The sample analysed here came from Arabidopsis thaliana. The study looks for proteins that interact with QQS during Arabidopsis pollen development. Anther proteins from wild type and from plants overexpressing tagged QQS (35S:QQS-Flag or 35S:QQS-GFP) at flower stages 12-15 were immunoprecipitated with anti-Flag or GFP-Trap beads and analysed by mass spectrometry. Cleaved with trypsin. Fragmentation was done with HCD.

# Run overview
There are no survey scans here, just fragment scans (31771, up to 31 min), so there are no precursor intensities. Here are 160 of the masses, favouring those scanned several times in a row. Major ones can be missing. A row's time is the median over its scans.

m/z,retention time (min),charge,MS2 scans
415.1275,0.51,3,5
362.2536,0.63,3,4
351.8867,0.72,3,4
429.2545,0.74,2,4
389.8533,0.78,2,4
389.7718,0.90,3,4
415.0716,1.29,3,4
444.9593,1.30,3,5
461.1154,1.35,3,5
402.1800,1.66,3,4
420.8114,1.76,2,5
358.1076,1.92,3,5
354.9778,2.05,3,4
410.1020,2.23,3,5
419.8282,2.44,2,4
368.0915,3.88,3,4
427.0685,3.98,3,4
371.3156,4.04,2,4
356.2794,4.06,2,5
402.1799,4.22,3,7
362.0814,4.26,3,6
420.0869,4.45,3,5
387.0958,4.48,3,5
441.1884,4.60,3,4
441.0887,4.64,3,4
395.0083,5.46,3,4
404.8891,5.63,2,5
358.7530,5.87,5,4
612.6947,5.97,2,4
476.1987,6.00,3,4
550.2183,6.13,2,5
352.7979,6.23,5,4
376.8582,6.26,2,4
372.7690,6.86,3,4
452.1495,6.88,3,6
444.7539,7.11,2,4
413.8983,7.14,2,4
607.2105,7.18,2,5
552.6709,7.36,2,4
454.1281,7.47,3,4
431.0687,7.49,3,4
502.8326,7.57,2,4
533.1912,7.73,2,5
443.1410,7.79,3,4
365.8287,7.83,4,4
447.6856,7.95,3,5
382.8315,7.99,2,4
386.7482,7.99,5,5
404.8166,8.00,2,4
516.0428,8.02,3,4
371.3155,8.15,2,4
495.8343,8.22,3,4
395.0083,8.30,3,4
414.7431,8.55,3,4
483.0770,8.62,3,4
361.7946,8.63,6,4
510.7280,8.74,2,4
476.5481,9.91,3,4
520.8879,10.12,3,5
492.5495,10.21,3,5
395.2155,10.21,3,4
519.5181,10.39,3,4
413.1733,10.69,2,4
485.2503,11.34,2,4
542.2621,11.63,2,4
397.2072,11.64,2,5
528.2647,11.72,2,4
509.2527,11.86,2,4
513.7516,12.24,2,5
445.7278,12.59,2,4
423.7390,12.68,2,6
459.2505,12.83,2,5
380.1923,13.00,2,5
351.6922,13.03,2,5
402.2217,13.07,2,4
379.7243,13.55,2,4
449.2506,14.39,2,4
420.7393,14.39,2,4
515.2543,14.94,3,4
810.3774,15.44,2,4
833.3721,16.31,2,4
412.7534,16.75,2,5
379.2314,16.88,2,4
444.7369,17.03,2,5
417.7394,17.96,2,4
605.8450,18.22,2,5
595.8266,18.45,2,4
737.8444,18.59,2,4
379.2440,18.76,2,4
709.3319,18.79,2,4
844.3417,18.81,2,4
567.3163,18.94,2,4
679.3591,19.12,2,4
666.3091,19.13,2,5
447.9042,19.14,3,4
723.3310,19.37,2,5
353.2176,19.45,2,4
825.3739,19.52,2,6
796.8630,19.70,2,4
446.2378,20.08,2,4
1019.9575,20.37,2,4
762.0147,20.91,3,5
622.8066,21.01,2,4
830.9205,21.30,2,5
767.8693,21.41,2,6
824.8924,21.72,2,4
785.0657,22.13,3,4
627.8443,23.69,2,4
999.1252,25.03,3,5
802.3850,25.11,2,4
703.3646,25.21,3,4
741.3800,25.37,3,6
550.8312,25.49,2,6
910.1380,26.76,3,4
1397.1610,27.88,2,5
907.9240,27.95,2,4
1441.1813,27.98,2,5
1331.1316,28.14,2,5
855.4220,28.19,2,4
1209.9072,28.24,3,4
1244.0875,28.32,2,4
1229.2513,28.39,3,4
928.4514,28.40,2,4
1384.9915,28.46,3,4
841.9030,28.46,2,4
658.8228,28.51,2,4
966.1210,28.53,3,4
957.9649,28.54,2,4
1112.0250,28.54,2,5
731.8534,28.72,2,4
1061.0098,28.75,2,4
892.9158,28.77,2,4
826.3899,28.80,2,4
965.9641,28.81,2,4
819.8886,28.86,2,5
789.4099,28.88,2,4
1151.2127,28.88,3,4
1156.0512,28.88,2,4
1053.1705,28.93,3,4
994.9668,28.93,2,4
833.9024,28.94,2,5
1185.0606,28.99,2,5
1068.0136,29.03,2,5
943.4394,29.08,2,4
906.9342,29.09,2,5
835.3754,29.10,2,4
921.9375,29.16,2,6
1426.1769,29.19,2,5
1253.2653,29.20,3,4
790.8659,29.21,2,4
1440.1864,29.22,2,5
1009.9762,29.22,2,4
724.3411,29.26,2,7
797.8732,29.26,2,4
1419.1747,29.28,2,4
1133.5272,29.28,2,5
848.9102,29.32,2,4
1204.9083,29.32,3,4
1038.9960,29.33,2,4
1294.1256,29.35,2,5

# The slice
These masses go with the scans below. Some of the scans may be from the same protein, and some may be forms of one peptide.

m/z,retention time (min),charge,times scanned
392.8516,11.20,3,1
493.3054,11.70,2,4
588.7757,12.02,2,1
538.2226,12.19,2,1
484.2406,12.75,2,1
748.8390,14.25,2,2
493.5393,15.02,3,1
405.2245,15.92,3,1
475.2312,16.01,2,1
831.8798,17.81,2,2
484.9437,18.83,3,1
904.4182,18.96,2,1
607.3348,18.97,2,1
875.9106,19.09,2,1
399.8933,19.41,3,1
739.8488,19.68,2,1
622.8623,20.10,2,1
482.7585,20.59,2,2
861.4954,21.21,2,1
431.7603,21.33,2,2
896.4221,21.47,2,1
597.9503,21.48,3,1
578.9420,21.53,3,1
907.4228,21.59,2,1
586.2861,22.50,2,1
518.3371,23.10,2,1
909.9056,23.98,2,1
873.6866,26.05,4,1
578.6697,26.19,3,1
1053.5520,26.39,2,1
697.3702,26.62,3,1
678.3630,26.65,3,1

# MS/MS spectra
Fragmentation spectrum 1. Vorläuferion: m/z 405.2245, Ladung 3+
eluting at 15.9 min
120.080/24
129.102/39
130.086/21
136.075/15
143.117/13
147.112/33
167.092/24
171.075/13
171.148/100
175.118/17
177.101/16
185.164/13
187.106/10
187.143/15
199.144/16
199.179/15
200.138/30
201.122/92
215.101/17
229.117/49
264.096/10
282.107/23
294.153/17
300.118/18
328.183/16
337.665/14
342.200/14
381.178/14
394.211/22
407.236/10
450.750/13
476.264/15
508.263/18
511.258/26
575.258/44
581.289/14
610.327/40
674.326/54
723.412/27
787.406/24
ID: VVDLIVH(cam)M(ox)SK (prob. 90%)
From: Glyceraldehyde-3-phosphate dehydrogenase GAPC2, cytosolic (GAPC2, Q9FX54) (or a close relative)
Marked peaks: {"y1-H2O": 129.102, "y1-NH3": 130.086, "y1": 147.112, "a2": 171.148, "b2": 199.144, "VDL internal": 328.183, "y5++": 337.665, "DLI internal": 342.200, "y3": 381.178, "y6++": 394.211, "IVH(cam) internal": 407.236, "y7++": 450.750, "y8-CH4SO++": 476.264, "y8++": 508.263, "y4-CH4SO": 511.258, "y4": 575.258, "y5-CH4SO": 610.327, "y5": 674.326, "y6-CH4SO": 723.412, "y6": 787.406}

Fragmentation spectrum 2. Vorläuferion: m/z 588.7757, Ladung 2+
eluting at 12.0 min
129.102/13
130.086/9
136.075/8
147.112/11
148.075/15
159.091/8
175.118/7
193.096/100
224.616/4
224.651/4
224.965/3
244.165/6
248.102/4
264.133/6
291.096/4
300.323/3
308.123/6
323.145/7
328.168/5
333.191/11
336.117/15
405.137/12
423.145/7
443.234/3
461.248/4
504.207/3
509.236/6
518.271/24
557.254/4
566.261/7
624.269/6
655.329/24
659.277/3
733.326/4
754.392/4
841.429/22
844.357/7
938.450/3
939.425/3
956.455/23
ID: (cam)-YDSVHGQWK (prob. 85%)
From: Glyceraldehyde-3-phosphate dehydrogenase GAPC2, cytosolic (GAPC2, Q9FX54) (or a close relative)
Marked peaks: {"y1-H2O": 129.102, "y1-NH3": 130.086, "immonium Y": 136.075, "y1": 147.112, "immonium W": 159.091, "a1": 193.096, "a2": 308.123, "HGQ internal": 323.145, "y5++": 328.168, "y2": 333.191, "b2": 336.117, "b3-H2O": 405.137, "b3": 423.145, "y3": 461.248, "b4-H2O": 504.207, "y4": 518.271, "y5": 655.329, "b5": 659.277, "y6": 754.392, "y7": 841.429, "b7": 844.357, "y8-H2O": 938.450, "y8-NH3": 939.425, "y8": 956.455}

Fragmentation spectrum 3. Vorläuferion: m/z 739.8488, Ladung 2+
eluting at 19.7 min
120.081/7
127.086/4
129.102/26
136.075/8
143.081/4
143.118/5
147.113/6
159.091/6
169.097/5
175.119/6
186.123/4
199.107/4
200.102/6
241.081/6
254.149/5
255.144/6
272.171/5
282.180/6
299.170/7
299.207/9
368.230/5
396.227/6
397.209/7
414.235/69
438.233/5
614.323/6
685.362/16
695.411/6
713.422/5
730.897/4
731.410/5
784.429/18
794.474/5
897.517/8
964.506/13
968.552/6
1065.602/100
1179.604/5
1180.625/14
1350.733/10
ID: EEEESGSVEEILK via the M+1 peak (prob. 60%)
From: Cytosolic sulfotransferase 11 (SOT11, Q8RV79), if the peptide is right
Marked peaks: {"y1-H2O": 129.102, "y1": 147.113, "b2-H2O": 241.081, "y6-NH3": 713.422}

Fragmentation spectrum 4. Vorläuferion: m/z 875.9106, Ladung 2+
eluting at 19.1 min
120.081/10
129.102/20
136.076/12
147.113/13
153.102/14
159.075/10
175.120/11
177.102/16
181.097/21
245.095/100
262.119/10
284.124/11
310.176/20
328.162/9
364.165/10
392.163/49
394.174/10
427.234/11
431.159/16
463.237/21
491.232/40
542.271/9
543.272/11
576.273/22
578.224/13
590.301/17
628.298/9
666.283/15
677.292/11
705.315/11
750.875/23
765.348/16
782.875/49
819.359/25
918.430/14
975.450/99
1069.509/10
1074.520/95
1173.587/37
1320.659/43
ID: DAPM(ox)FVVGVNEHEYK (prob. 99%)
From: Glyceraldehyde-3-phosphate dehydrogenase GAPC2, cytosolic (GAPC2, Q9FX54) (or a close relative)
Marked peaks: {"immonium F": 120.081, "y1-H2O": 129.102, "immonium Y": 136.076, "y1": 147.113, "a2": 159.075, "PM(ox) internal": 245.095, "b3": 284.124, "y2": 310.176, "PM(ox)F internal": 392.163, "b4": 431.159, "PM(ox)FV internal": 491.232, "y4": 576.273, "b5": 578.224, "PM(ox)FVV internal": 590.301, "b6": 677.292, "y5": 705.315, "y13-CH4SO++": 750.875, "y13++": 782.875, "y6": 819.359, "y7": 918.430, "y8": 975.450, "y9": 1074.520, "y10": 1173.587, "y11": 1320.659}

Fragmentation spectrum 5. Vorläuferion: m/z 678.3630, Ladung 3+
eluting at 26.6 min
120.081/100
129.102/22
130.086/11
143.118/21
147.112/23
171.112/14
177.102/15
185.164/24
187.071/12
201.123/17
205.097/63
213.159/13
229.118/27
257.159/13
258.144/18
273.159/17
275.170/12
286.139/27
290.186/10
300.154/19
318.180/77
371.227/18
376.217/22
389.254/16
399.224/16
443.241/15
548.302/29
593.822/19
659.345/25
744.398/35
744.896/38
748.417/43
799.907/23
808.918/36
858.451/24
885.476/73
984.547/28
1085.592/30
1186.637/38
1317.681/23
ID: FGIVEGLMTTVHSITATQK (prob. 99%)
From: Glyceraldehyde-3-phosphate dehydrogenase GAPC2, cytosolic (GAPC2, Q9FX54) (or a close relative)
Marked peaks: {"immonium F": 120.081, "y1-H2O": 129.102, "y1-NH3": 130.086, "GI-CO internal": 143.118, "y1": 147.112, "GI internal": 171.112, "a2": 177.102, "IV-CO internal": 185.164, "EG internal": 187.071, "TV internal": 201.123, "b2": 205.097, "IV internal": 213.159, "VE internal": 229.118, "y2-H2O": 257.159, "y2-NH3": 258.144, "y2": 275.170, "VEG internal": 286.139, "a3": 290.186, "EGL internal": 300.154, "b3": 318.180, "y3": 376.217, "GIVE internal": 399.224, "y8++": 443.241, "y5": 548.302, "y11++": 593.822, "y12++": 659.345, "y14++": 744.398, "y14++ 13C": 744.896, "y7": 748.417, "y15-H2O++": 799.907, "y15++": 808.918, "y16++": 858.451, "y8": 885.476, "y9": 984.547, "y10": 1085.592, "y11": 1186.637, "y12": 1317.681}

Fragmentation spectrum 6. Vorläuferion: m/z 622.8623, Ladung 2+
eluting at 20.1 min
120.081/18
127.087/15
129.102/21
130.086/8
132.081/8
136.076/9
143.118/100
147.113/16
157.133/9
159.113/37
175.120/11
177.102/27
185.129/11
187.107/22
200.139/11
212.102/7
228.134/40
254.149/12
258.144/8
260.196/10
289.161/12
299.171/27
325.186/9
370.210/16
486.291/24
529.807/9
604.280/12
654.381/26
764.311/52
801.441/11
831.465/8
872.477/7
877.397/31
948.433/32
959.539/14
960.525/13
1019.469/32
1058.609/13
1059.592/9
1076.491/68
ID: SVVEDLKVDLK (prob. 90%)
From: Small ribosomal subunit protein RACK1y (RACK1B, Q9C4Z6) (or a close relative)
Marked peaks: {"y1-H2O": 129.102, "y1-NH3": 130.086, "y1": 147.113, "a2": 159.113, "b2": 187.107, "y2": 260.196, "y9++": 529.807, "y8": 959.539, "y9": 1058.609}

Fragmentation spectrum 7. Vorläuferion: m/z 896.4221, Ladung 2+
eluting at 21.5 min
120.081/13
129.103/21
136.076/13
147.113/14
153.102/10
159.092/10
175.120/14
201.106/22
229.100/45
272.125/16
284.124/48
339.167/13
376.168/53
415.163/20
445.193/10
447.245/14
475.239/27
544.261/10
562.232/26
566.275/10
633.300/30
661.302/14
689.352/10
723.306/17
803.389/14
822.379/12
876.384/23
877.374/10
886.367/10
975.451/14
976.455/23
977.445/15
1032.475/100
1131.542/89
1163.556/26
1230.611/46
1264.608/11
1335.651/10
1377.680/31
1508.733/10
Relative to scan 4, this peptide measures about 41.02 Da heavier. Recurring here: scan 4's b3 and y1. Shifted by that mass, divided by the ion's charge: scan 4's y13++ to 803.389.
ID: DAPMFVVGVNEH(cam)EYK (prob. 50%); DAPMFVVGVNEHE(cam)YK (prob. 20%)
From: Glyceraldehyde-3-phosphate dehydrogenase GAPC2, cytosolic (GAPC2, Q9FX54) (or a close relative), if the peptide is right
Marked peaks for the first candidate: {"immonium F": 120.081, "y1-H2O": 129.103, "immonium Y": 136.076, "y1": 147.113, "PM-CO internal": 201.106, "PM internal": 229.100, "b3": 284.124, "PMF internal": 376.168, "b4": 415.163, "PMFV internal": 475.239, "b5": 562.232, "y9++": 566.275, "y4": 633.300, "b6": 661.302, "y13++": 803.389, "y6": 876.384, "y7": 975.451, "y8": 1032.475, "y9": 1131.542, "y10": 1230.611, "y11": 1377.680, "y12": 1508.733}

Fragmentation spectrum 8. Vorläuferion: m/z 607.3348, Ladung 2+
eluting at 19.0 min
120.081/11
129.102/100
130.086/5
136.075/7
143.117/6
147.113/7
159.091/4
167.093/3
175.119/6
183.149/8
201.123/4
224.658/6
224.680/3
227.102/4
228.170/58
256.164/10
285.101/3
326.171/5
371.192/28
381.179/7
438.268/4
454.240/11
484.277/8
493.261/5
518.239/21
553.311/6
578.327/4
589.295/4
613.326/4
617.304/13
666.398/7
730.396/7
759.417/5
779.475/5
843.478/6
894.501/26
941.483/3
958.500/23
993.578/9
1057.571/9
ID: (cam)-VVDLIVHM(ox)SK (prob. 85%)
From: Glyceraldehyde-3-phosphate dehydrogenase GAPC2, cytosolic (GAPC2, Q9FX54) (or a close relative)
Marked peaks: {"a1": 129.102, "y1-NH3": 130.086, "y1": 147.113, "a2": 228.170, "b2": 256.164, "HM(ox) internal": 285.101, "b3": 371.192, "y3": 381.179, "y4-CH4SO": 454.240, "b4": 484.277, "y4": 518.239, "y5-CH4SO": 553.311, "y5": 617.304, "y6": 730.396, "y7-CH4SO": 779.475, "y7": 843.478, "y8-CH4SO": 894.501, "y8-NH3": 941.483, "y8": 958.500, "y9-CH4SO": 993.578, "y9": 1057.571}

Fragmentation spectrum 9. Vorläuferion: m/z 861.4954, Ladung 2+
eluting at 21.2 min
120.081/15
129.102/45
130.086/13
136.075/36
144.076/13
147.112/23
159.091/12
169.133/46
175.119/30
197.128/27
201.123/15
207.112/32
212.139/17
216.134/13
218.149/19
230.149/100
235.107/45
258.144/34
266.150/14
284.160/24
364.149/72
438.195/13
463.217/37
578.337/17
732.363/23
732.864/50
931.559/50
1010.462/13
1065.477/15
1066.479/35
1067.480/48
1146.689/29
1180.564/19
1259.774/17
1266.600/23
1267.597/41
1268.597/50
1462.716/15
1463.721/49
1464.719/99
ID: AYEVISKPIVYQIAK (prob. 99%)
From: GDSL esterase/lipase EXL6 (EXL6, Q93X94)
Marked peaks: {"y1-H2O": 129.102, "y1-NH3": 130.086, "immonium Y": 136.075, "y1": 147.112, "y2-NH3": 201.123, "a2": 207.112, "y2": 218.149, "b2": 235.107, "b3": 364.149, "b4": 463.217, "y8": 931.559, "y10": 1146.689, "y11": 1259.774}

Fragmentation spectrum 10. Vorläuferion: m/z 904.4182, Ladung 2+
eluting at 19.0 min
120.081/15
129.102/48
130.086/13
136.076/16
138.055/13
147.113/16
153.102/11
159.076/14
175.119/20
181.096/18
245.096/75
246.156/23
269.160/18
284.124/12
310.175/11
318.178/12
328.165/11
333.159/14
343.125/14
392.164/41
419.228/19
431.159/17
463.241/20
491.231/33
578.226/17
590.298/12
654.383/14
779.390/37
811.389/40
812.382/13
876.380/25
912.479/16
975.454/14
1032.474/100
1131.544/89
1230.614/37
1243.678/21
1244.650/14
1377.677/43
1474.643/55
ID: DAPM(ox)FVVGVNEH(cam)EYK (prob. 40%); DAPM(ox)FVVGVNEHE(cam)YK (prob. 20%); DAPM(ox)FVVGVNE(cam)HEYK (prob. 15%)
From: Glyceraldehyde-3-phosphate dehydrogenase GAPC2, cytosolic (GAPC2, Q9FX54) (or a close relative), if the peptide is right
Marked peaks for the first candidate: {"immonium F": 120.081, "y1-H2O": 129.102, "y1-NH3": 130.086, "immonium Y": 136.076, "y1": 147.113, "a2": 159.076, "PM(ox) internal": 245.096, "b3": 284.124, "y2": 310.175, "PM(ox)F internal": 392.164, "b4": 431.159, "PM(ox)FV internal": 491.231, "b5": 578.226, "PM(ox)FVV internal": 590.298, "y13-CH4SO++": 779.390, "y13++": 811.389, "y6": 876.380, "y7": 975.454, "y8": 1032.474, "y9": 1131.544, "y10": 1230.614, "y11": 1377.677}

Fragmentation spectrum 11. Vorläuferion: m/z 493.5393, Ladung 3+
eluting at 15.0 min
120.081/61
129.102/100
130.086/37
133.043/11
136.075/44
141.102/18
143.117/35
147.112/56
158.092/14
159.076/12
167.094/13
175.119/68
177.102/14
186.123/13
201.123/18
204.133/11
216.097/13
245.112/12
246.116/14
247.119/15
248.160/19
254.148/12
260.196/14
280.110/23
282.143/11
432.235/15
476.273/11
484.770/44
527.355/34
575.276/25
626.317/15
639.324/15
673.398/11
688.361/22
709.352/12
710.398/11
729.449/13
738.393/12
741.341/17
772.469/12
ID: C(cam)FNC(cam)GVDGHWAR (prob. 90%)
From: Serine/arginine-rich splicing factor RS2Z32 (RS2Z32, Q9FYB7) (or a close relative)
Marked peaks: {"immonium F": 120.081, "a1": 133.043, "y1-NH3": 158.092, "y1": 175.119, "a2": 280.110, "y3": 432.235, "y5": 626.317, "y6": 741.341}

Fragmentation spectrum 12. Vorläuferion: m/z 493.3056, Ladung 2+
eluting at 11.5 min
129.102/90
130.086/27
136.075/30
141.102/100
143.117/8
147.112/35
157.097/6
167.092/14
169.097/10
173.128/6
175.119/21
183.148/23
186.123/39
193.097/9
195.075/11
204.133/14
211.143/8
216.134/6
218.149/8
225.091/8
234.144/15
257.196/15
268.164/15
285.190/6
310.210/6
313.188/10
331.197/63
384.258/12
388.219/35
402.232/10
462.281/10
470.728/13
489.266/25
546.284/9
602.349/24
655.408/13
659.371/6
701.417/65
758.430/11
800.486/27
ID: (cam)-KVVISAPSK (prob. 90%)
From: Glyceraldehyde-3-phosphate dehydrogenase GAPC2, cytosolic (GAPC2, Q9FX54) (or a close relative)
Marked peaks: {"y1-H2O": 129.102, "y1-NH3": 130.086, "AP-CO internal": 141.102, "y1": 147.112, "AP internal": 169.097, "b1": 186.123, "y2-H2O": 216.134, "y2": 234.144, "a2": 257.196, "b2-NH3": 268.164, "b2": 285.190, "y3-H2O": 313.188, "y3": 331.197, "b3": 384.258, "y4": 402.232, "y5": 489.266, "y6": 602.349, "b6": 655.408, "y7": 701.417, "y8": 800.486}

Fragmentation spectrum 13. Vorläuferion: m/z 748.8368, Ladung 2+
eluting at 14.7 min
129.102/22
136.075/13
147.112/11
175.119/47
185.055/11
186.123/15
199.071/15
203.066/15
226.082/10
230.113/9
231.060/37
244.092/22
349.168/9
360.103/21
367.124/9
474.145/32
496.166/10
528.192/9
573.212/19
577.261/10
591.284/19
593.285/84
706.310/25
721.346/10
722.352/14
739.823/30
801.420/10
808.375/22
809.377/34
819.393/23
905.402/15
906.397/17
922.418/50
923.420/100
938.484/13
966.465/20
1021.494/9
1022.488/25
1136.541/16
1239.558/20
ID: QEGSEFLDNQSSR (prob. 99%)
From: Histidine--tRNA ligase, cytoplasmic (At3g02760, F4IYF8)
Marked peaks: {"y1": 175.119, "a2": 230.113, "y5": 591.284, "y6": 706.310, "precursor-H2O++": 739.823, "y7": 819.393, "y8": 966.465, "y11": 1239.558}

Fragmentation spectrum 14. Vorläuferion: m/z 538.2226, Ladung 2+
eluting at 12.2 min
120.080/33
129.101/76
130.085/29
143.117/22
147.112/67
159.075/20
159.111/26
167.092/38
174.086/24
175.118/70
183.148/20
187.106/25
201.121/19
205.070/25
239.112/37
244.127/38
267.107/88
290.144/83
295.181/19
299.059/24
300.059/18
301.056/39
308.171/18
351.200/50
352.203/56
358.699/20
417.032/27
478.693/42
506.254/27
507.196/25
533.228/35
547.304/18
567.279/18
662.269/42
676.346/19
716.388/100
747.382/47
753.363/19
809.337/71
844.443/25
ID: (fo)-THFEAGDDR (prob. 65%); T(fo)HFEAGDDR (prob. 15%)
From: Photosystem I reaction center subunit V, chloroplastic (PSAG, Q9S7N7), if the peptide is right
Marked peaks for the first candidate: {"immonium F": 120.080, "y1": 175.118, "a2": 239.112, "b2": 267.107, "y2": 290.144, "y5": 533.228, "y6": 662.269, "y7": 809.337}

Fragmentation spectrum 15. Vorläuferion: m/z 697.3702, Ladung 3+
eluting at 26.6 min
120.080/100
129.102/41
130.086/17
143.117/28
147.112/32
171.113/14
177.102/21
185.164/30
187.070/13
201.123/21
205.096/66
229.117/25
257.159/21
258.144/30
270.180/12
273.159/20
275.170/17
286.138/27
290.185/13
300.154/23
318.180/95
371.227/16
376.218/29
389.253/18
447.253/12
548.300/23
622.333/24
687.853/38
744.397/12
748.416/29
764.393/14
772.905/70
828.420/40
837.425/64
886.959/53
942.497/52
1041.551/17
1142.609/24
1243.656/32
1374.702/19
Compared with scan 5, this peptide measures about 57.02 Da heavier. Shared peaks include that scan's b2, b3, y1, y2, y3, y5 and y7. Moved by the same mass, divided by the ion's charge: that scan's y8 to 942.497, y10 to 1142.609, y11 to 1243.656, y11++ to 622.333, y12 to 1374.702.
ID: FGIVEGLMTTVH(cam)SITATQK (prob. 90%)
From: Glyceraldehyde-3-phosphate dehydrogenase GAPC2, cytosolic (GAPC2, Q9FX54) (or a close relative)
Marked peaks: {"immonium F": 120.080, "y1-H2O": 129.102, "y1-NH3": 130.086, "GI-CO internal": 143.117, "y1": 147.112, "GI internal": 171.113, "a2": 177.102, "EG internal": 187.070, "TV internal": 201.123, "b2": 205.096, "VE internal": 229.117, "y2-H2O": 257.159, "y2-NH3": 258.144, "GIV internal": 270.180, "y2": 275.170, "VEG internal": 286.138, "a3": 290.185, "EGL internal": 300.154, "b3": 318.180, "y3": 376.218, "y4": 447.253, "y5": 548.300, "y11++": 622.333, "y12++": 687.853, "y13++": 744.397, "y7": 748.416, "y14-NH3++": 764.393, "y14++": 772.905, "y15-H2O++": 828.420, "y15++": 837.425, "y16++": 886.959, "y8": 942.497, "y10": 1142.609, "y11": 1243.656, "y12": 1374.702}

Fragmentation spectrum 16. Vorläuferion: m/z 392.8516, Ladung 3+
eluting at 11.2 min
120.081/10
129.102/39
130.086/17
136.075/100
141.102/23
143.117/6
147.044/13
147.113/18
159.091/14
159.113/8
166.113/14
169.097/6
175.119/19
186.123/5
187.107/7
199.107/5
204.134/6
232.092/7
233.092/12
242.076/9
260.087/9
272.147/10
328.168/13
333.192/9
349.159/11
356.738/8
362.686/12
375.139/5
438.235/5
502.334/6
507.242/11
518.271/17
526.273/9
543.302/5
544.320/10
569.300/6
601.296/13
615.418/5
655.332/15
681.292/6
Same neutral mass as scan 2, at another charge. A modification may sit on another residue here, which would move the fragments between the two sites. The peaks in common include scan 2's y1, y2, y4, y5 and y5++.
ID: YD(cam)SVHGQWK (prob. 50%); (cam)-YDSVHGQWK (prob. 20%)
From: Glyceraldehyde-3-phosphate dehydrogenase GAPC2, cytosolic (GAPC2, Q9FX54) (or a close relative), if the peptide is right
Marked peaks for the first candidate: {"y1-H2O": 129.102, "y1-NH3": 130.086, "immonium Y": 136.075, "y1": 147.113, "immonium W": 159.091, "SV-CO internal": 159.113, "SV-H2O internal": 169.097, "SV internal": 187.107, "D(cam)S-CO internal": 232.092, "D(cam)S-H2O internal": 242.076, "D(cam)S internal": 260.087, "y5++": 328.168, "y2": 333.192, "y8++": 507.242, "y4": 518.271, "y5": 655.332}

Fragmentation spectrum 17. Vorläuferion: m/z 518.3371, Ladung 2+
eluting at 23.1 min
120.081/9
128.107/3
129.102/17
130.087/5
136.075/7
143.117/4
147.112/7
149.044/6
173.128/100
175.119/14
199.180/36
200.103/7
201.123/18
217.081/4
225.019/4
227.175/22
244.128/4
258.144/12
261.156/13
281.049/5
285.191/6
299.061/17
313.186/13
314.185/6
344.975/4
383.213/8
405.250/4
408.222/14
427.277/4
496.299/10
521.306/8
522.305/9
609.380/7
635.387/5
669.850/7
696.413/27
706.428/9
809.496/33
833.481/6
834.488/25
ID: LIISILAHR (prob. 99%)
From: Annexin D1 (ANN1, Q9SYT0) (or a close relative)
Marked peaks: {"y1": 175.119, "a2": 199.180, "b2": 227.175, "y3": 383.213, "y7++": 405.250, "y4": 496.299, "y5": 609.380, "y6": 696.413, "y7": 809.496}
Probable co-eluting peptide: SLGAAIIFNK (2+, m/z 517.31): y1 147.112, b2 201.123, b3 258.144, y2 261.156, y3 408.222, y4 521.306, y8 833.481

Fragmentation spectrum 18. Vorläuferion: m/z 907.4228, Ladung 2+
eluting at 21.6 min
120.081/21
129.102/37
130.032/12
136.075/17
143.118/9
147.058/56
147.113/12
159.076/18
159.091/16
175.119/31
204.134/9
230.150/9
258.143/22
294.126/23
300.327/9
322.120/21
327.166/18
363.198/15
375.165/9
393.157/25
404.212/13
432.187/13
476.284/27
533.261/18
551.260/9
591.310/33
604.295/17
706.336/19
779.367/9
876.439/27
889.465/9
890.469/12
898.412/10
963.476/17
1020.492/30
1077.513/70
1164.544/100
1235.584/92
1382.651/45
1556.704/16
ID: TGVC(pam)FASGGSGIDDLTSR (prob. 90%)
From: GDSL esterase/lipase EXL6 (EXL6, Q93X94)
Marked peaks: {"immonium F": 120.081, "b2": 159.076, "y1": 175.119, "a3": 230.150, "b3": 258.143, "C(pam)F-CO internal": 294.126, "C(pam)F internal": 322.120, "y3": 363.198, "C(pam)FA internal": 393.157, "b4": 432.187, "y4": 476.284, "y5": 591.310, "y6": 706.336, "y8": 876.439, "precursor-H2O++": 898.412, "y9": 963.476, "y10": 1020.492, "y11": 1077.513, "y12": 1164.544, "y13": 1235.584, "y14": 1382.651, "y15": 1556.704}

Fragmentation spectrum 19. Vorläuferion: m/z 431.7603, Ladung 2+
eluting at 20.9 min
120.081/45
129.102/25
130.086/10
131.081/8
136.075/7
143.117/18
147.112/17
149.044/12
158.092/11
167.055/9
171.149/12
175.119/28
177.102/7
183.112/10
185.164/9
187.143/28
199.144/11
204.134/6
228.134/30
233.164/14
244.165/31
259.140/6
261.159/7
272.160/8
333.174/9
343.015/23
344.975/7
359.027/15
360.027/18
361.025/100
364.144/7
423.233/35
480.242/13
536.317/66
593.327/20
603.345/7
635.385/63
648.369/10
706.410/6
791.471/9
ID: AGVVLFTR (prob. 99%)
From: NQR (AXX17_At1g43850, A0A178W512)
Marked peaks: {"immonium F": 120.081, "y1-NH3": 158.092, "y1": 175.119, "b3": 228.134, "y2-NH3": 259.140, "y3": 423.233, "y4": 536.317, "y5": 635.385, "y7": 791.471}

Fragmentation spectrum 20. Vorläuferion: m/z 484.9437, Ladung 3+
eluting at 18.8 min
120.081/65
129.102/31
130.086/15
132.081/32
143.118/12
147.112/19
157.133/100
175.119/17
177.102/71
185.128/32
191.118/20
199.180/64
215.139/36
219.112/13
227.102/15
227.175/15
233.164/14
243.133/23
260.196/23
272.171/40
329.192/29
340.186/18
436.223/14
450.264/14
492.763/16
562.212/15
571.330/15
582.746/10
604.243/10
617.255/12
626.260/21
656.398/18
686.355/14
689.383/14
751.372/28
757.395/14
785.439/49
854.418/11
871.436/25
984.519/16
ID: LIEILNADNKPGR (prob. 99%)
From: Phospho-2-dehydro-3-deoxyheptonate aldolase (At1g22410, Q9SK84)
Marked peaks: {"y1": 175.119, "a2": 199.180, "b2": 227.175, "y3": 329.192, "y8++": 436.223, "y9++": 492.763, "y5": 571.330, "y6": 686.355, "y7": 757.395, "y8": 871.436, "y9": 984.519}

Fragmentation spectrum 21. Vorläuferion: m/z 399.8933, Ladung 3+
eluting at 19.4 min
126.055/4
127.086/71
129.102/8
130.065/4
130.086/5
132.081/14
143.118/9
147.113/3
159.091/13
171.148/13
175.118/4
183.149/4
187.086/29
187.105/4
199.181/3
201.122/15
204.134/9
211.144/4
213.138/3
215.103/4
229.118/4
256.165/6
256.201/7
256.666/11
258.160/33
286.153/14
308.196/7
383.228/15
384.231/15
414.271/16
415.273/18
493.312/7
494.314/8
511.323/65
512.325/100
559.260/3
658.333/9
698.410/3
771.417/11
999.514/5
ID: VVDLIVH(cam)MSK (prob. 35%)
From: Glyceraldehyde-3-phosphate dehydrogenase GAPC2, cytosolic (GAPC2, Q9FX54) (or a close relative), if the peptide is right
Marked peaks: {"y1-H2O": 129.102, "y1-NH3": 130.086, "y1": 147.113, "a2": 171.148, "y4": 559.260, "y5": 658.333, "y6": 771.417}

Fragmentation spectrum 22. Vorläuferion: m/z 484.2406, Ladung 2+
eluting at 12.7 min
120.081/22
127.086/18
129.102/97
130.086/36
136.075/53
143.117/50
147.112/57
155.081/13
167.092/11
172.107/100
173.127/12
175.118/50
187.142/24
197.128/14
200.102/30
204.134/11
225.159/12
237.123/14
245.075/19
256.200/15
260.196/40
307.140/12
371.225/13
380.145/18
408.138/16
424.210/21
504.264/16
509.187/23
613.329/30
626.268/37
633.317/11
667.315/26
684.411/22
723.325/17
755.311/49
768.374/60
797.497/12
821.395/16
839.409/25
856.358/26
ID: (cam)-AATYDEIK (prob. 85%)
From: Glyceraldehyde-3-phosphate dehydrogenase GAPC2, cytosolic (GAPC2, Q9FX54) (or a close relative)
Marked peaks: {"y1-H2O": 129.102, "y1-NH3": 130.086, "immonium Y": 136.075, "y1": 147.112, "a2": 172.107, "b2": 200.102, "y2": 260.196, "y3-H2O": 371.225, "TYD internal": 380.145, "YDE internal": 408.138, "y4": 504.264, "TYDE internal": 509.187, "y6": 768.374, "y7-H2O": 821.395, "y7": 839.409}

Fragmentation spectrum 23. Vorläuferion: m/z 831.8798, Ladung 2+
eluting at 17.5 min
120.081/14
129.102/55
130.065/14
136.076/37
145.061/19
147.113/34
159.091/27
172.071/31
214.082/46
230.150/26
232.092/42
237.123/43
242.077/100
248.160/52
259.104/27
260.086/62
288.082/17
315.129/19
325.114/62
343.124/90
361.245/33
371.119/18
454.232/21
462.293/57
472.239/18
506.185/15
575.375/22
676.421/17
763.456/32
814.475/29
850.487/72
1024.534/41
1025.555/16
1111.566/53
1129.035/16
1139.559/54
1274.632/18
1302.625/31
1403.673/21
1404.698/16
ID: no peptide assigned

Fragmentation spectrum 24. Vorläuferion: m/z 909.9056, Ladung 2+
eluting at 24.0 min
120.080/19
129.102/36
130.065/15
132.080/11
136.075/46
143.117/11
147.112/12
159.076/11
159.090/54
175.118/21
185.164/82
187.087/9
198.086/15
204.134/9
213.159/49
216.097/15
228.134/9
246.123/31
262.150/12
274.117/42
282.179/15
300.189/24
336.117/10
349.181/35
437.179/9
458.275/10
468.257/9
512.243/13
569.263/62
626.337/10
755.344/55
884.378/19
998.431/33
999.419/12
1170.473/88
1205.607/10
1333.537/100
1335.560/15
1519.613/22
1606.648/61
ID: LVSWYD(cam)NEWGYSSR (prob. 90%)
From: Glyceraldehyde-3-phosphate dehydrogenase GAPC2, cytosolic (GAPC2, Q9FX54) (or a close relative)
Marked peaks: {"immonium Y": 136.075, "immonium W": 159.090, "y1": 175.118, "a2": 185.164, "b2": 213.159, "SW-CO internal": 246.123, "y2": 262.150, "SW internal": 274.117, "b3-H2O": 282.179, "b3": 300.189, "YD(cam) internal": 336.117, "y3": 349.181, "SWY internal": 437.179, "b4-H2O": 468.257, "y4": 512.243, "y5": 569.263, "y6": 755.344, "y7": 884.378, "y8": 998.431, "y9": 1170.473, "y10": 1333.537, "y11": 1519.613, "y12": 1606.648}

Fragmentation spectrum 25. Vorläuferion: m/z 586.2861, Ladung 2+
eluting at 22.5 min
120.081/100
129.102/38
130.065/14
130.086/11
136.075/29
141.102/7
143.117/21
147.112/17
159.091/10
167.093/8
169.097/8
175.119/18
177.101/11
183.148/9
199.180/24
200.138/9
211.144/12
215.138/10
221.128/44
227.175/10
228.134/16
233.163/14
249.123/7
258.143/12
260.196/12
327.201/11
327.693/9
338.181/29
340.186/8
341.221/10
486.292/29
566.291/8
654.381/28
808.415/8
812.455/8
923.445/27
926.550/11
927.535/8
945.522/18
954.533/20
ID: TFDEIIDYR (prob. 99%)
From: Cytosolic sulfotransferase 11 (SOT11, Q8RV79)
Marked peaks: {"immonium F": 120.081, "immonium Y": 136.075, "y1": 175.119, "a2": 221.128, "b2": 249.123, "y2": 338.181, "y5++": 340.186, "y4": 566.291, "y6": 808.415, "y7": 923.445}

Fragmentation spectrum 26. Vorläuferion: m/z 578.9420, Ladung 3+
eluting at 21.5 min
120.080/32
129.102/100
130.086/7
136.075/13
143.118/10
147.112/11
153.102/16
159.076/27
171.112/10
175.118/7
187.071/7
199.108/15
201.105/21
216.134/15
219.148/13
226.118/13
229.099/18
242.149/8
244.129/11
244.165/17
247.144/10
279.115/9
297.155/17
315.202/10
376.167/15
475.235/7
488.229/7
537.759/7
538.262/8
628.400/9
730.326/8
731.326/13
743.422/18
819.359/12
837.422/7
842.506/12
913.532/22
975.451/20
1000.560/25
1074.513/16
Against scan 4, this peptide measures about 16.00 Da lighter. Shared peaks include that scan's y1, y6, y8 and y9.
ID: DAPMFVVGVNEHEYK (prob. 90%)
From: Glyceraldehyde-3-phosphate dehydrogenase GAPC2, cytosolic (GAPC2, Q9FX54) (or a close relative)
Marked peaks: {"immonium F": 120.080, "y1-H2O": 129.102, "y1-NH3": 130.086, "immonium Y": 136.075, "y1": 147.112, "a2": 159.076, "b2": 187.071, "PMF internal": 376.167, "PMFV internal": 475.235, "y8++": 488.229, "y9++": 537.759, "y9++ 13C": 538.262, "y6": 819.359, "y8": 975.451, "y9": 1074.513}

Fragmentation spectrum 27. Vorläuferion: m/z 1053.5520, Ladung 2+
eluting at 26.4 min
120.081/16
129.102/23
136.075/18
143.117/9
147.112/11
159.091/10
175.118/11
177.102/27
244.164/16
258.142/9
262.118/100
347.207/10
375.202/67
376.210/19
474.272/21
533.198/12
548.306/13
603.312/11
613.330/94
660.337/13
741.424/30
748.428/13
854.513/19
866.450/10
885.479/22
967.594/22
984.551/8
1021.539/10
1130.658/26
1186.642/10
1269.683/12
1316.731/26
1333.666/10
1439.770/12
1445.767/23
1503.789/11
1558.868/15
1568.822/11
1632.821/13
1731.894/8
Against scan 15, this peptide measures about 16.00 Da heavier. The peaks in common include scan 15's y1, y5 and y7.
ID: (cam)-FGIVEGLM(ox)TTVHSITATQK (prob. 75%)
From: Glyceraldehyde-3-phosphate dehydrogenase GAPC2, cytosolic (GAPC2, Q9FX54) (or a close relative), if the peptide is right
Marked peaks: {"immonium F": 120.081, "y1-H2O": 129.102, "y1": 147.112, "a1": 177.102, "y2-NH3": 258.142, "b2": 262.118, "a3": 347.207, "b3": 375.202, "b4": 474.272, "y5": 548.306, "b5": 603.312, "b6": 660.337, "y7": 748.428, "y16++": 866.450, "y8": 885.479, "y9": 984.551, "y11": 1186.642, "y12-CH4SO": 1269.683, "y12": 1333.666, "y14": 1503.789, "y15-CH4SO": 1568.822, "y15": 1632.821, "y16": 1731.894}

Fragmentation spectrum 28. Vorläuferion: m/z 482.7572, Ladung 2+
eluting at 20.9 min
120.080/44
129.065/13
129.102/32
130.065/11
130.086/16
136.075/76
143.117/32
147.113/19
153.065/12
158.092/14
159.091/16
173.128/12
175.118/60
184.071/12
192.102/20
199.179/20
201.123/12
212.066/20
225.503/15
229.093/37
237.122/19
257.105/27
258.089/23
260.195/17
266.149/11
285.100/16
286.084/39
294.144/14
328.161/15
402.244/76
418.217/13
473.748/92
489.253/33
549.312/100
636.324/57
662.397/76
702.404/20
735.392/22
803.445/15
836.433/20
ID: QC(pam)LFGGLR (prob. 90%)
From: Mitochondrial uncoupling protein 1 (PUMP1, O81845)
Marked peaks: {"immonium F": 120.080, "y1-NH3": 158.092, "y1": 175.118, "b2-H2O": 285.100, "b2-NH3": 286.084, "y4": 402.244, "precursor-H2O++": 473.748, "y5": 549.312, "y6": 662.397, "y7": 836.433}

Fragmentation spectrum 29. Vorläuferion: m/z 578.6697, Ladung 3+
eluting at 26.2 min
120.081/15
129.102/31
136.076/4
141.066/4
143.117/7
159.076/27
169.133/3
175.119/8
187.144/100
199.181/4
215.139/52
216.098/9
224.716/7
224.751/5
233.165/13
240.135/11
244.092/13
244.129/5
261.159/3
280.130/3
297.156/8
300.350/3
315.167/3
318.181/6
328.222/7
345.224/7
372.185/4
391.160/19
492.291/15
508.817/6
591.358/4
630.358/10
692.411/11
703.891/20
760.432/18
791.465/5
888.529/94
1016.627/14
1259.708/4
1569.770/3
ID: TLLFGE(cam)KPVTVFGIR (prob. 75%)
From: Glyceraldehyde-3-phosphate dehydrogenase GAPC2, cytosolic (GAPC2, Q9FX54) (or a close relative), if the peptide is right
Marked peaks: {"immonium F": 120.081, "y1": 175.119, "a2": 187.144, "b2": 215.139, "GE(cam)-CO internal": 216.098, "LF-CO internal": 233.165, "GE(cam) internal": 244.092, "LF internal": 261.159, "E(cam)K-H2O internal": 297.156, "E(cam)K internal": 315.167, "LFG internal": 318.181, "b3": 328.222, "y3": 345.224, "GE(cam)K internal": 372.185, "FGE(cam) internal": 391.160, "y4": 492.291, "y9++": 508.817, "y5": 591.358, "y11++": 630.358, "y6": 692.411, "y12++": 703.891, "y13++": 760.432, "y8": 888.529, "y9": 1016.627, "y11": 1259.708}

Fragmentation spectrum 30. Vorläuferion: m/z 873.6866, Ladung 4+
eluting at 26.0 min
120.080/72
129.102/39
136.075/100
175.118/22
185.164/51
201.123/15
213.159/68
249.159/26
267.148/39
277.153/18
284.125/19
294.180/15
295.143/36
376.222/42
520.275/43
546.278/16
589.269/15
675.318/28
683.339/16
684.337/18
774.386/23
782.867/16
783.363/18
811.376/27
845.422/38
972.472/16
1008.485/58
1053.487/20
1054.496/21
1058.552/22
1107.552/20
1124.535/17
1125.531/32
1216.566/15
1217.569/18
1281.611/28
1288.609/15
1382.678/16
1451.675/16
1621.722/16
ID: VLYLGAASGTTVSHVSDLVGPEGC(pam)VYAVEFSHR (prob. 40%)
From: rRNA 2'-O-methyltransferase fibrillarin 1 (FIB1, Q9FEF8) (or a close relative), if the peptide is right
Marked peaks: {"immonium F": 120.080, "immonium Y": 136.075, "y1": 175.118, "a2": 185.164, "TV internal": 201.123, "b2": 213.159, "LY-CO internal": 249.159, "LY internal": 277.153, "GPE internal": 284.125, "b3": 376.222, "y4": 546.278, "y5": 675.318, "y6": 774.386, "y13++": 782.867, "y13++ 13C": 783.363, "y14++": 811.376, "y7": 845.422, "y8": 1008.485, "y9": 1107.552, "y10": 1281.611, "y14": 1621.722}

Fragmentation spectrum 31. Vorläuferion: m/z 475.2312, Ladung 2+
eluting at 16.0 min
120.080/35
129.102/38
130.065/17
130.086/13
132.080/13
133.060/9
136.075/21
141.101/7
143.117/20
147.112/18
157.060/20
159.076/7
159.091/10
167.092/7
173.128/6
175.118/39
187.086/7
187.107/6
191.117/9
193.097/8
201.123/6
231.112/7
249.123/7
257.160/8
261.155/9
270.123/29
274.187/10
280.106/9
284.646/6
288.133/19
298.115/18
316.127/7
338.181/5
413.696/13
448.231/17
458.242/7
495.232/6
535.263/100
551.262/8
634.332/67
ID: EWVSC(pam)VR (prob. 90%)
From: Small ribosomal subunit protein RACK1y (RACK1B, Q9C4Z6) (or a close relative)
Marked peaks: {"immonium W": 159.091, "y1": 175.118, "VS internal": 187.107, "y2-NH3": 257.160, "y2": 274.187, "a2": 288.133, "b2-H2O": 298.115, "b2": 316.127, "y3": 448.231, "y4": 535.263, "y5": 634.332}

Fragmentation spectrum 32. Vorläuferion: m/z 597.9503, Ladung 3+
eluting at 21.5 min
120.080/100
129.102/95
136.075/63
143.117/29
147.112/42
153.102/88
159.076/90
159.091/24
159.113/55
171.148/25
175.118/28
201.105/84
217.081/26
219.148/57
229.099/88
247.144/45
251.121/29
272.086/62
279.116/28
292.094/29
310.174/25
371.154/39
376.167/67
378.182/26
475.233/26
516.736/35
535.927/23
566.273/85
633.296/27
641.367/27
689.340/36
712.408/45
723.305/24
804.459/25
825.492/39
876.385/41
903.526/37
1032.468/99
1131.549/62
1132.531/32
Relative to scan 26, this peptide measures about 57.02 Da heavier. Shared peaks include scan 26's y1. Shifted by that mass, divided by the ion's charge: scan 26's y6 to 876.385, y8 to 1032.468, y8++ to 516.736, y9 to 1131.549, y9++ to 566.273.
ID: DAPMFVVGVNEH(cam)EYK (prob. 50%); DAPMFVVGVNEHE(cam)YK (prob. 20%)
From: Glyceraldehyde-3-phosphate dehydrogenase GAPC2, cytosolic (GAPC2, Q9FX54) (or a close relative), if the peptide is right
Marked peaks for the first candidate: {"immonium F": 120.080, "y1-H2O": 129.102, "immonium Y": 136.075, "y1": 147.112, "a2": 159.076, "y2": 310.174, "PMF internal": 376.167, "MFV internal": 378.182, "PMFV internal": 475.233, "y8++": 516.736, "y13+++": 535.927, "y9++": 566.273, "y4": 633.296, "y11++": 689.340, "y6": 876.385, "y8": 1032.468, "y9": 1131.549}

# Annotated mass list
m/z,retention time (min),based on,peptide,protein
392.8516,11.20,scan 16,YD(cam)SVHGQWK (uncertain),"GAPC2 (or a close relative), if the peptide is right"
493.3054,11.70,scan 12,(cam)-KVVISAPSK,GAPC2 (or a close relative)
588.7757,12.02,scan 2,(cam)-YDSVHGQWK,GAPC2 (or a close relative)
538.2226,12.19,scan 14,(fo)-THFEAGDDR (uncertain),"PSAG, if the peptide is right"
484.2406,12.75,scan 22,(cam)-AATYDEIK,GAPC2 (or a close relative)
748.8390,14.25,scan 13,QEGSEFLDNQSSR,At3g02760
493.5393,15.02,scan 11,C(cam)FNC(cam)GVDGHWAR,RS2Z32 (or a close relative)
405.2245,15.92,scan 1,VVDLIVH(cam)M(ox)SK,GAPC2 (or a close relative)
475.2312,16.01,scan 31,EWVSC(pam)VR,RACK1B (or a close relative)
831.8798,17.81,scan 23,no label,-
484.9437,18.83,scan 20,LIEILNADNKPGR,Phospho-2-dehydro-3-deoxyheptonate aldolase (Q9SK84)
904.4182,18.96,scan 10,DAPM(ox)FVVGVNEH(cam)EYK (only a guess),"GAPC2 (or a close relative), if the peptide is right"
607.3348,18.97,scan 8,(cam)-VVDLIVHM(ox)SK,GAPC2 (or a close relative)
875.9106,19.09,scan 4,DAPM(ox)FVVGVNEHEYK,GAPC2 (or a close relative)
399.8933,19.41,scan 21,VVDLIVH(cam)MSK (only a guess),"GAPC2 (or a close relative), if the peptide is right"
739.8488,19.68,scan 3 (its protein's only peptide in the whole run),EEEESGSVEEILK via the M+1 peak (uncertain),"SOT11, if the peptide is right (rests on one peptide)"
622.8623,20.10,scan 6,SVVEDLKVDLK,RACK1B (or a close relative)
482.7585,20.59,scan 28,QC(pam)LFGGLR,PUMP1
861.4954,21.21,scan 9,AYEVISKPIVYQIAK,EXL6
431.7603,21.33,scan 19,AGVVLFTR,NQR (A0A178W512)
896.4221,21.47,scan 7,DAPMFVVGVNEH(cam)EYK (uncertain),"GAPC2 (or a close relative), if the peptide is right"
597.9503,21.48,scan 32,DAPMFVVGVNEH(cam)EYK (uncertain),"GAPC2 (or a close relative), if the peptide is right"
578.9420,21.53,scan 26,DAPMFVVGVNEHEYK,GAPC2 (or a close relative)
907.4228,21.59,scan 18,TGVC(pam)FASGGSGIDDLTSR,EXL6
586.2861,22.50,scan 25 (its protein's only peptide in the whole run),TFDEIIDYR,SOT11 (rests on one peptide)
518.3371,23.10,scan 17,LIISILAHR,ANN1 (or a close relative)
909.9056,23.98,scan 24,LVSWYD(cam)NEWGYSSR,GAPC2 (or a close relative)
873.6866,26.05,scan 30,VLYLGAASGTTVSHVSDLVGPEGC(pam)VYAVEFSHR (only a guess),"FIB1 (or a close relative), if the peptide is right"
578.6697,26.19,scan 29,TLLFGE(cam)KPVTVFGIR (uncertain),"GAPC2 (or a close relative), if the peptide is right"
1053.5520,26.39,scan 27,(cam)-FGIVEGLM(ox)TTVHSITATQK (uncertain),"GAPC2 (or a close relative), if the peptide is right"
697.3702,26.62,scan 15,FGIVEGLMTTVH(cam)SITATQK,GAPC2 (or a close relative)
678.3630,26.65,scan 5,FGIVEGLMTTVHSITATQK,GAPC2 (or a close relative)

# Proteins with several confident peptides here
- Scans 1, 2, 4, 5, 8, 12, 15, 22, 24 and 26: 7 peptides of Glyceraldehyde-3-phosphate dehydrogenase GAPC2, cytosolic (GAPC2, Q9FX54). These scans cover residues 51-59, 122-145, 172-190, 256-263 and 314-337 of its 338 residues. Each could also come from a close relative. Scans 7, 10, 16, 21, 27, 29 and 32 may belong here too.
- Scans 6 and 31: 2 peptides of Small ribosomal subunit protein RACK1y (RACK1B, Q9C4Z6). These scans cover residues 150-156 and 266-276 of its 326 residues. Each could also come from a close relative.
- Scans 9 and 18: 2 peptides of GDSL esterase/lipase EXL6 (EXL6, Q93X94). These scans cover residues 106-123 and 326-340 of its 343 residues.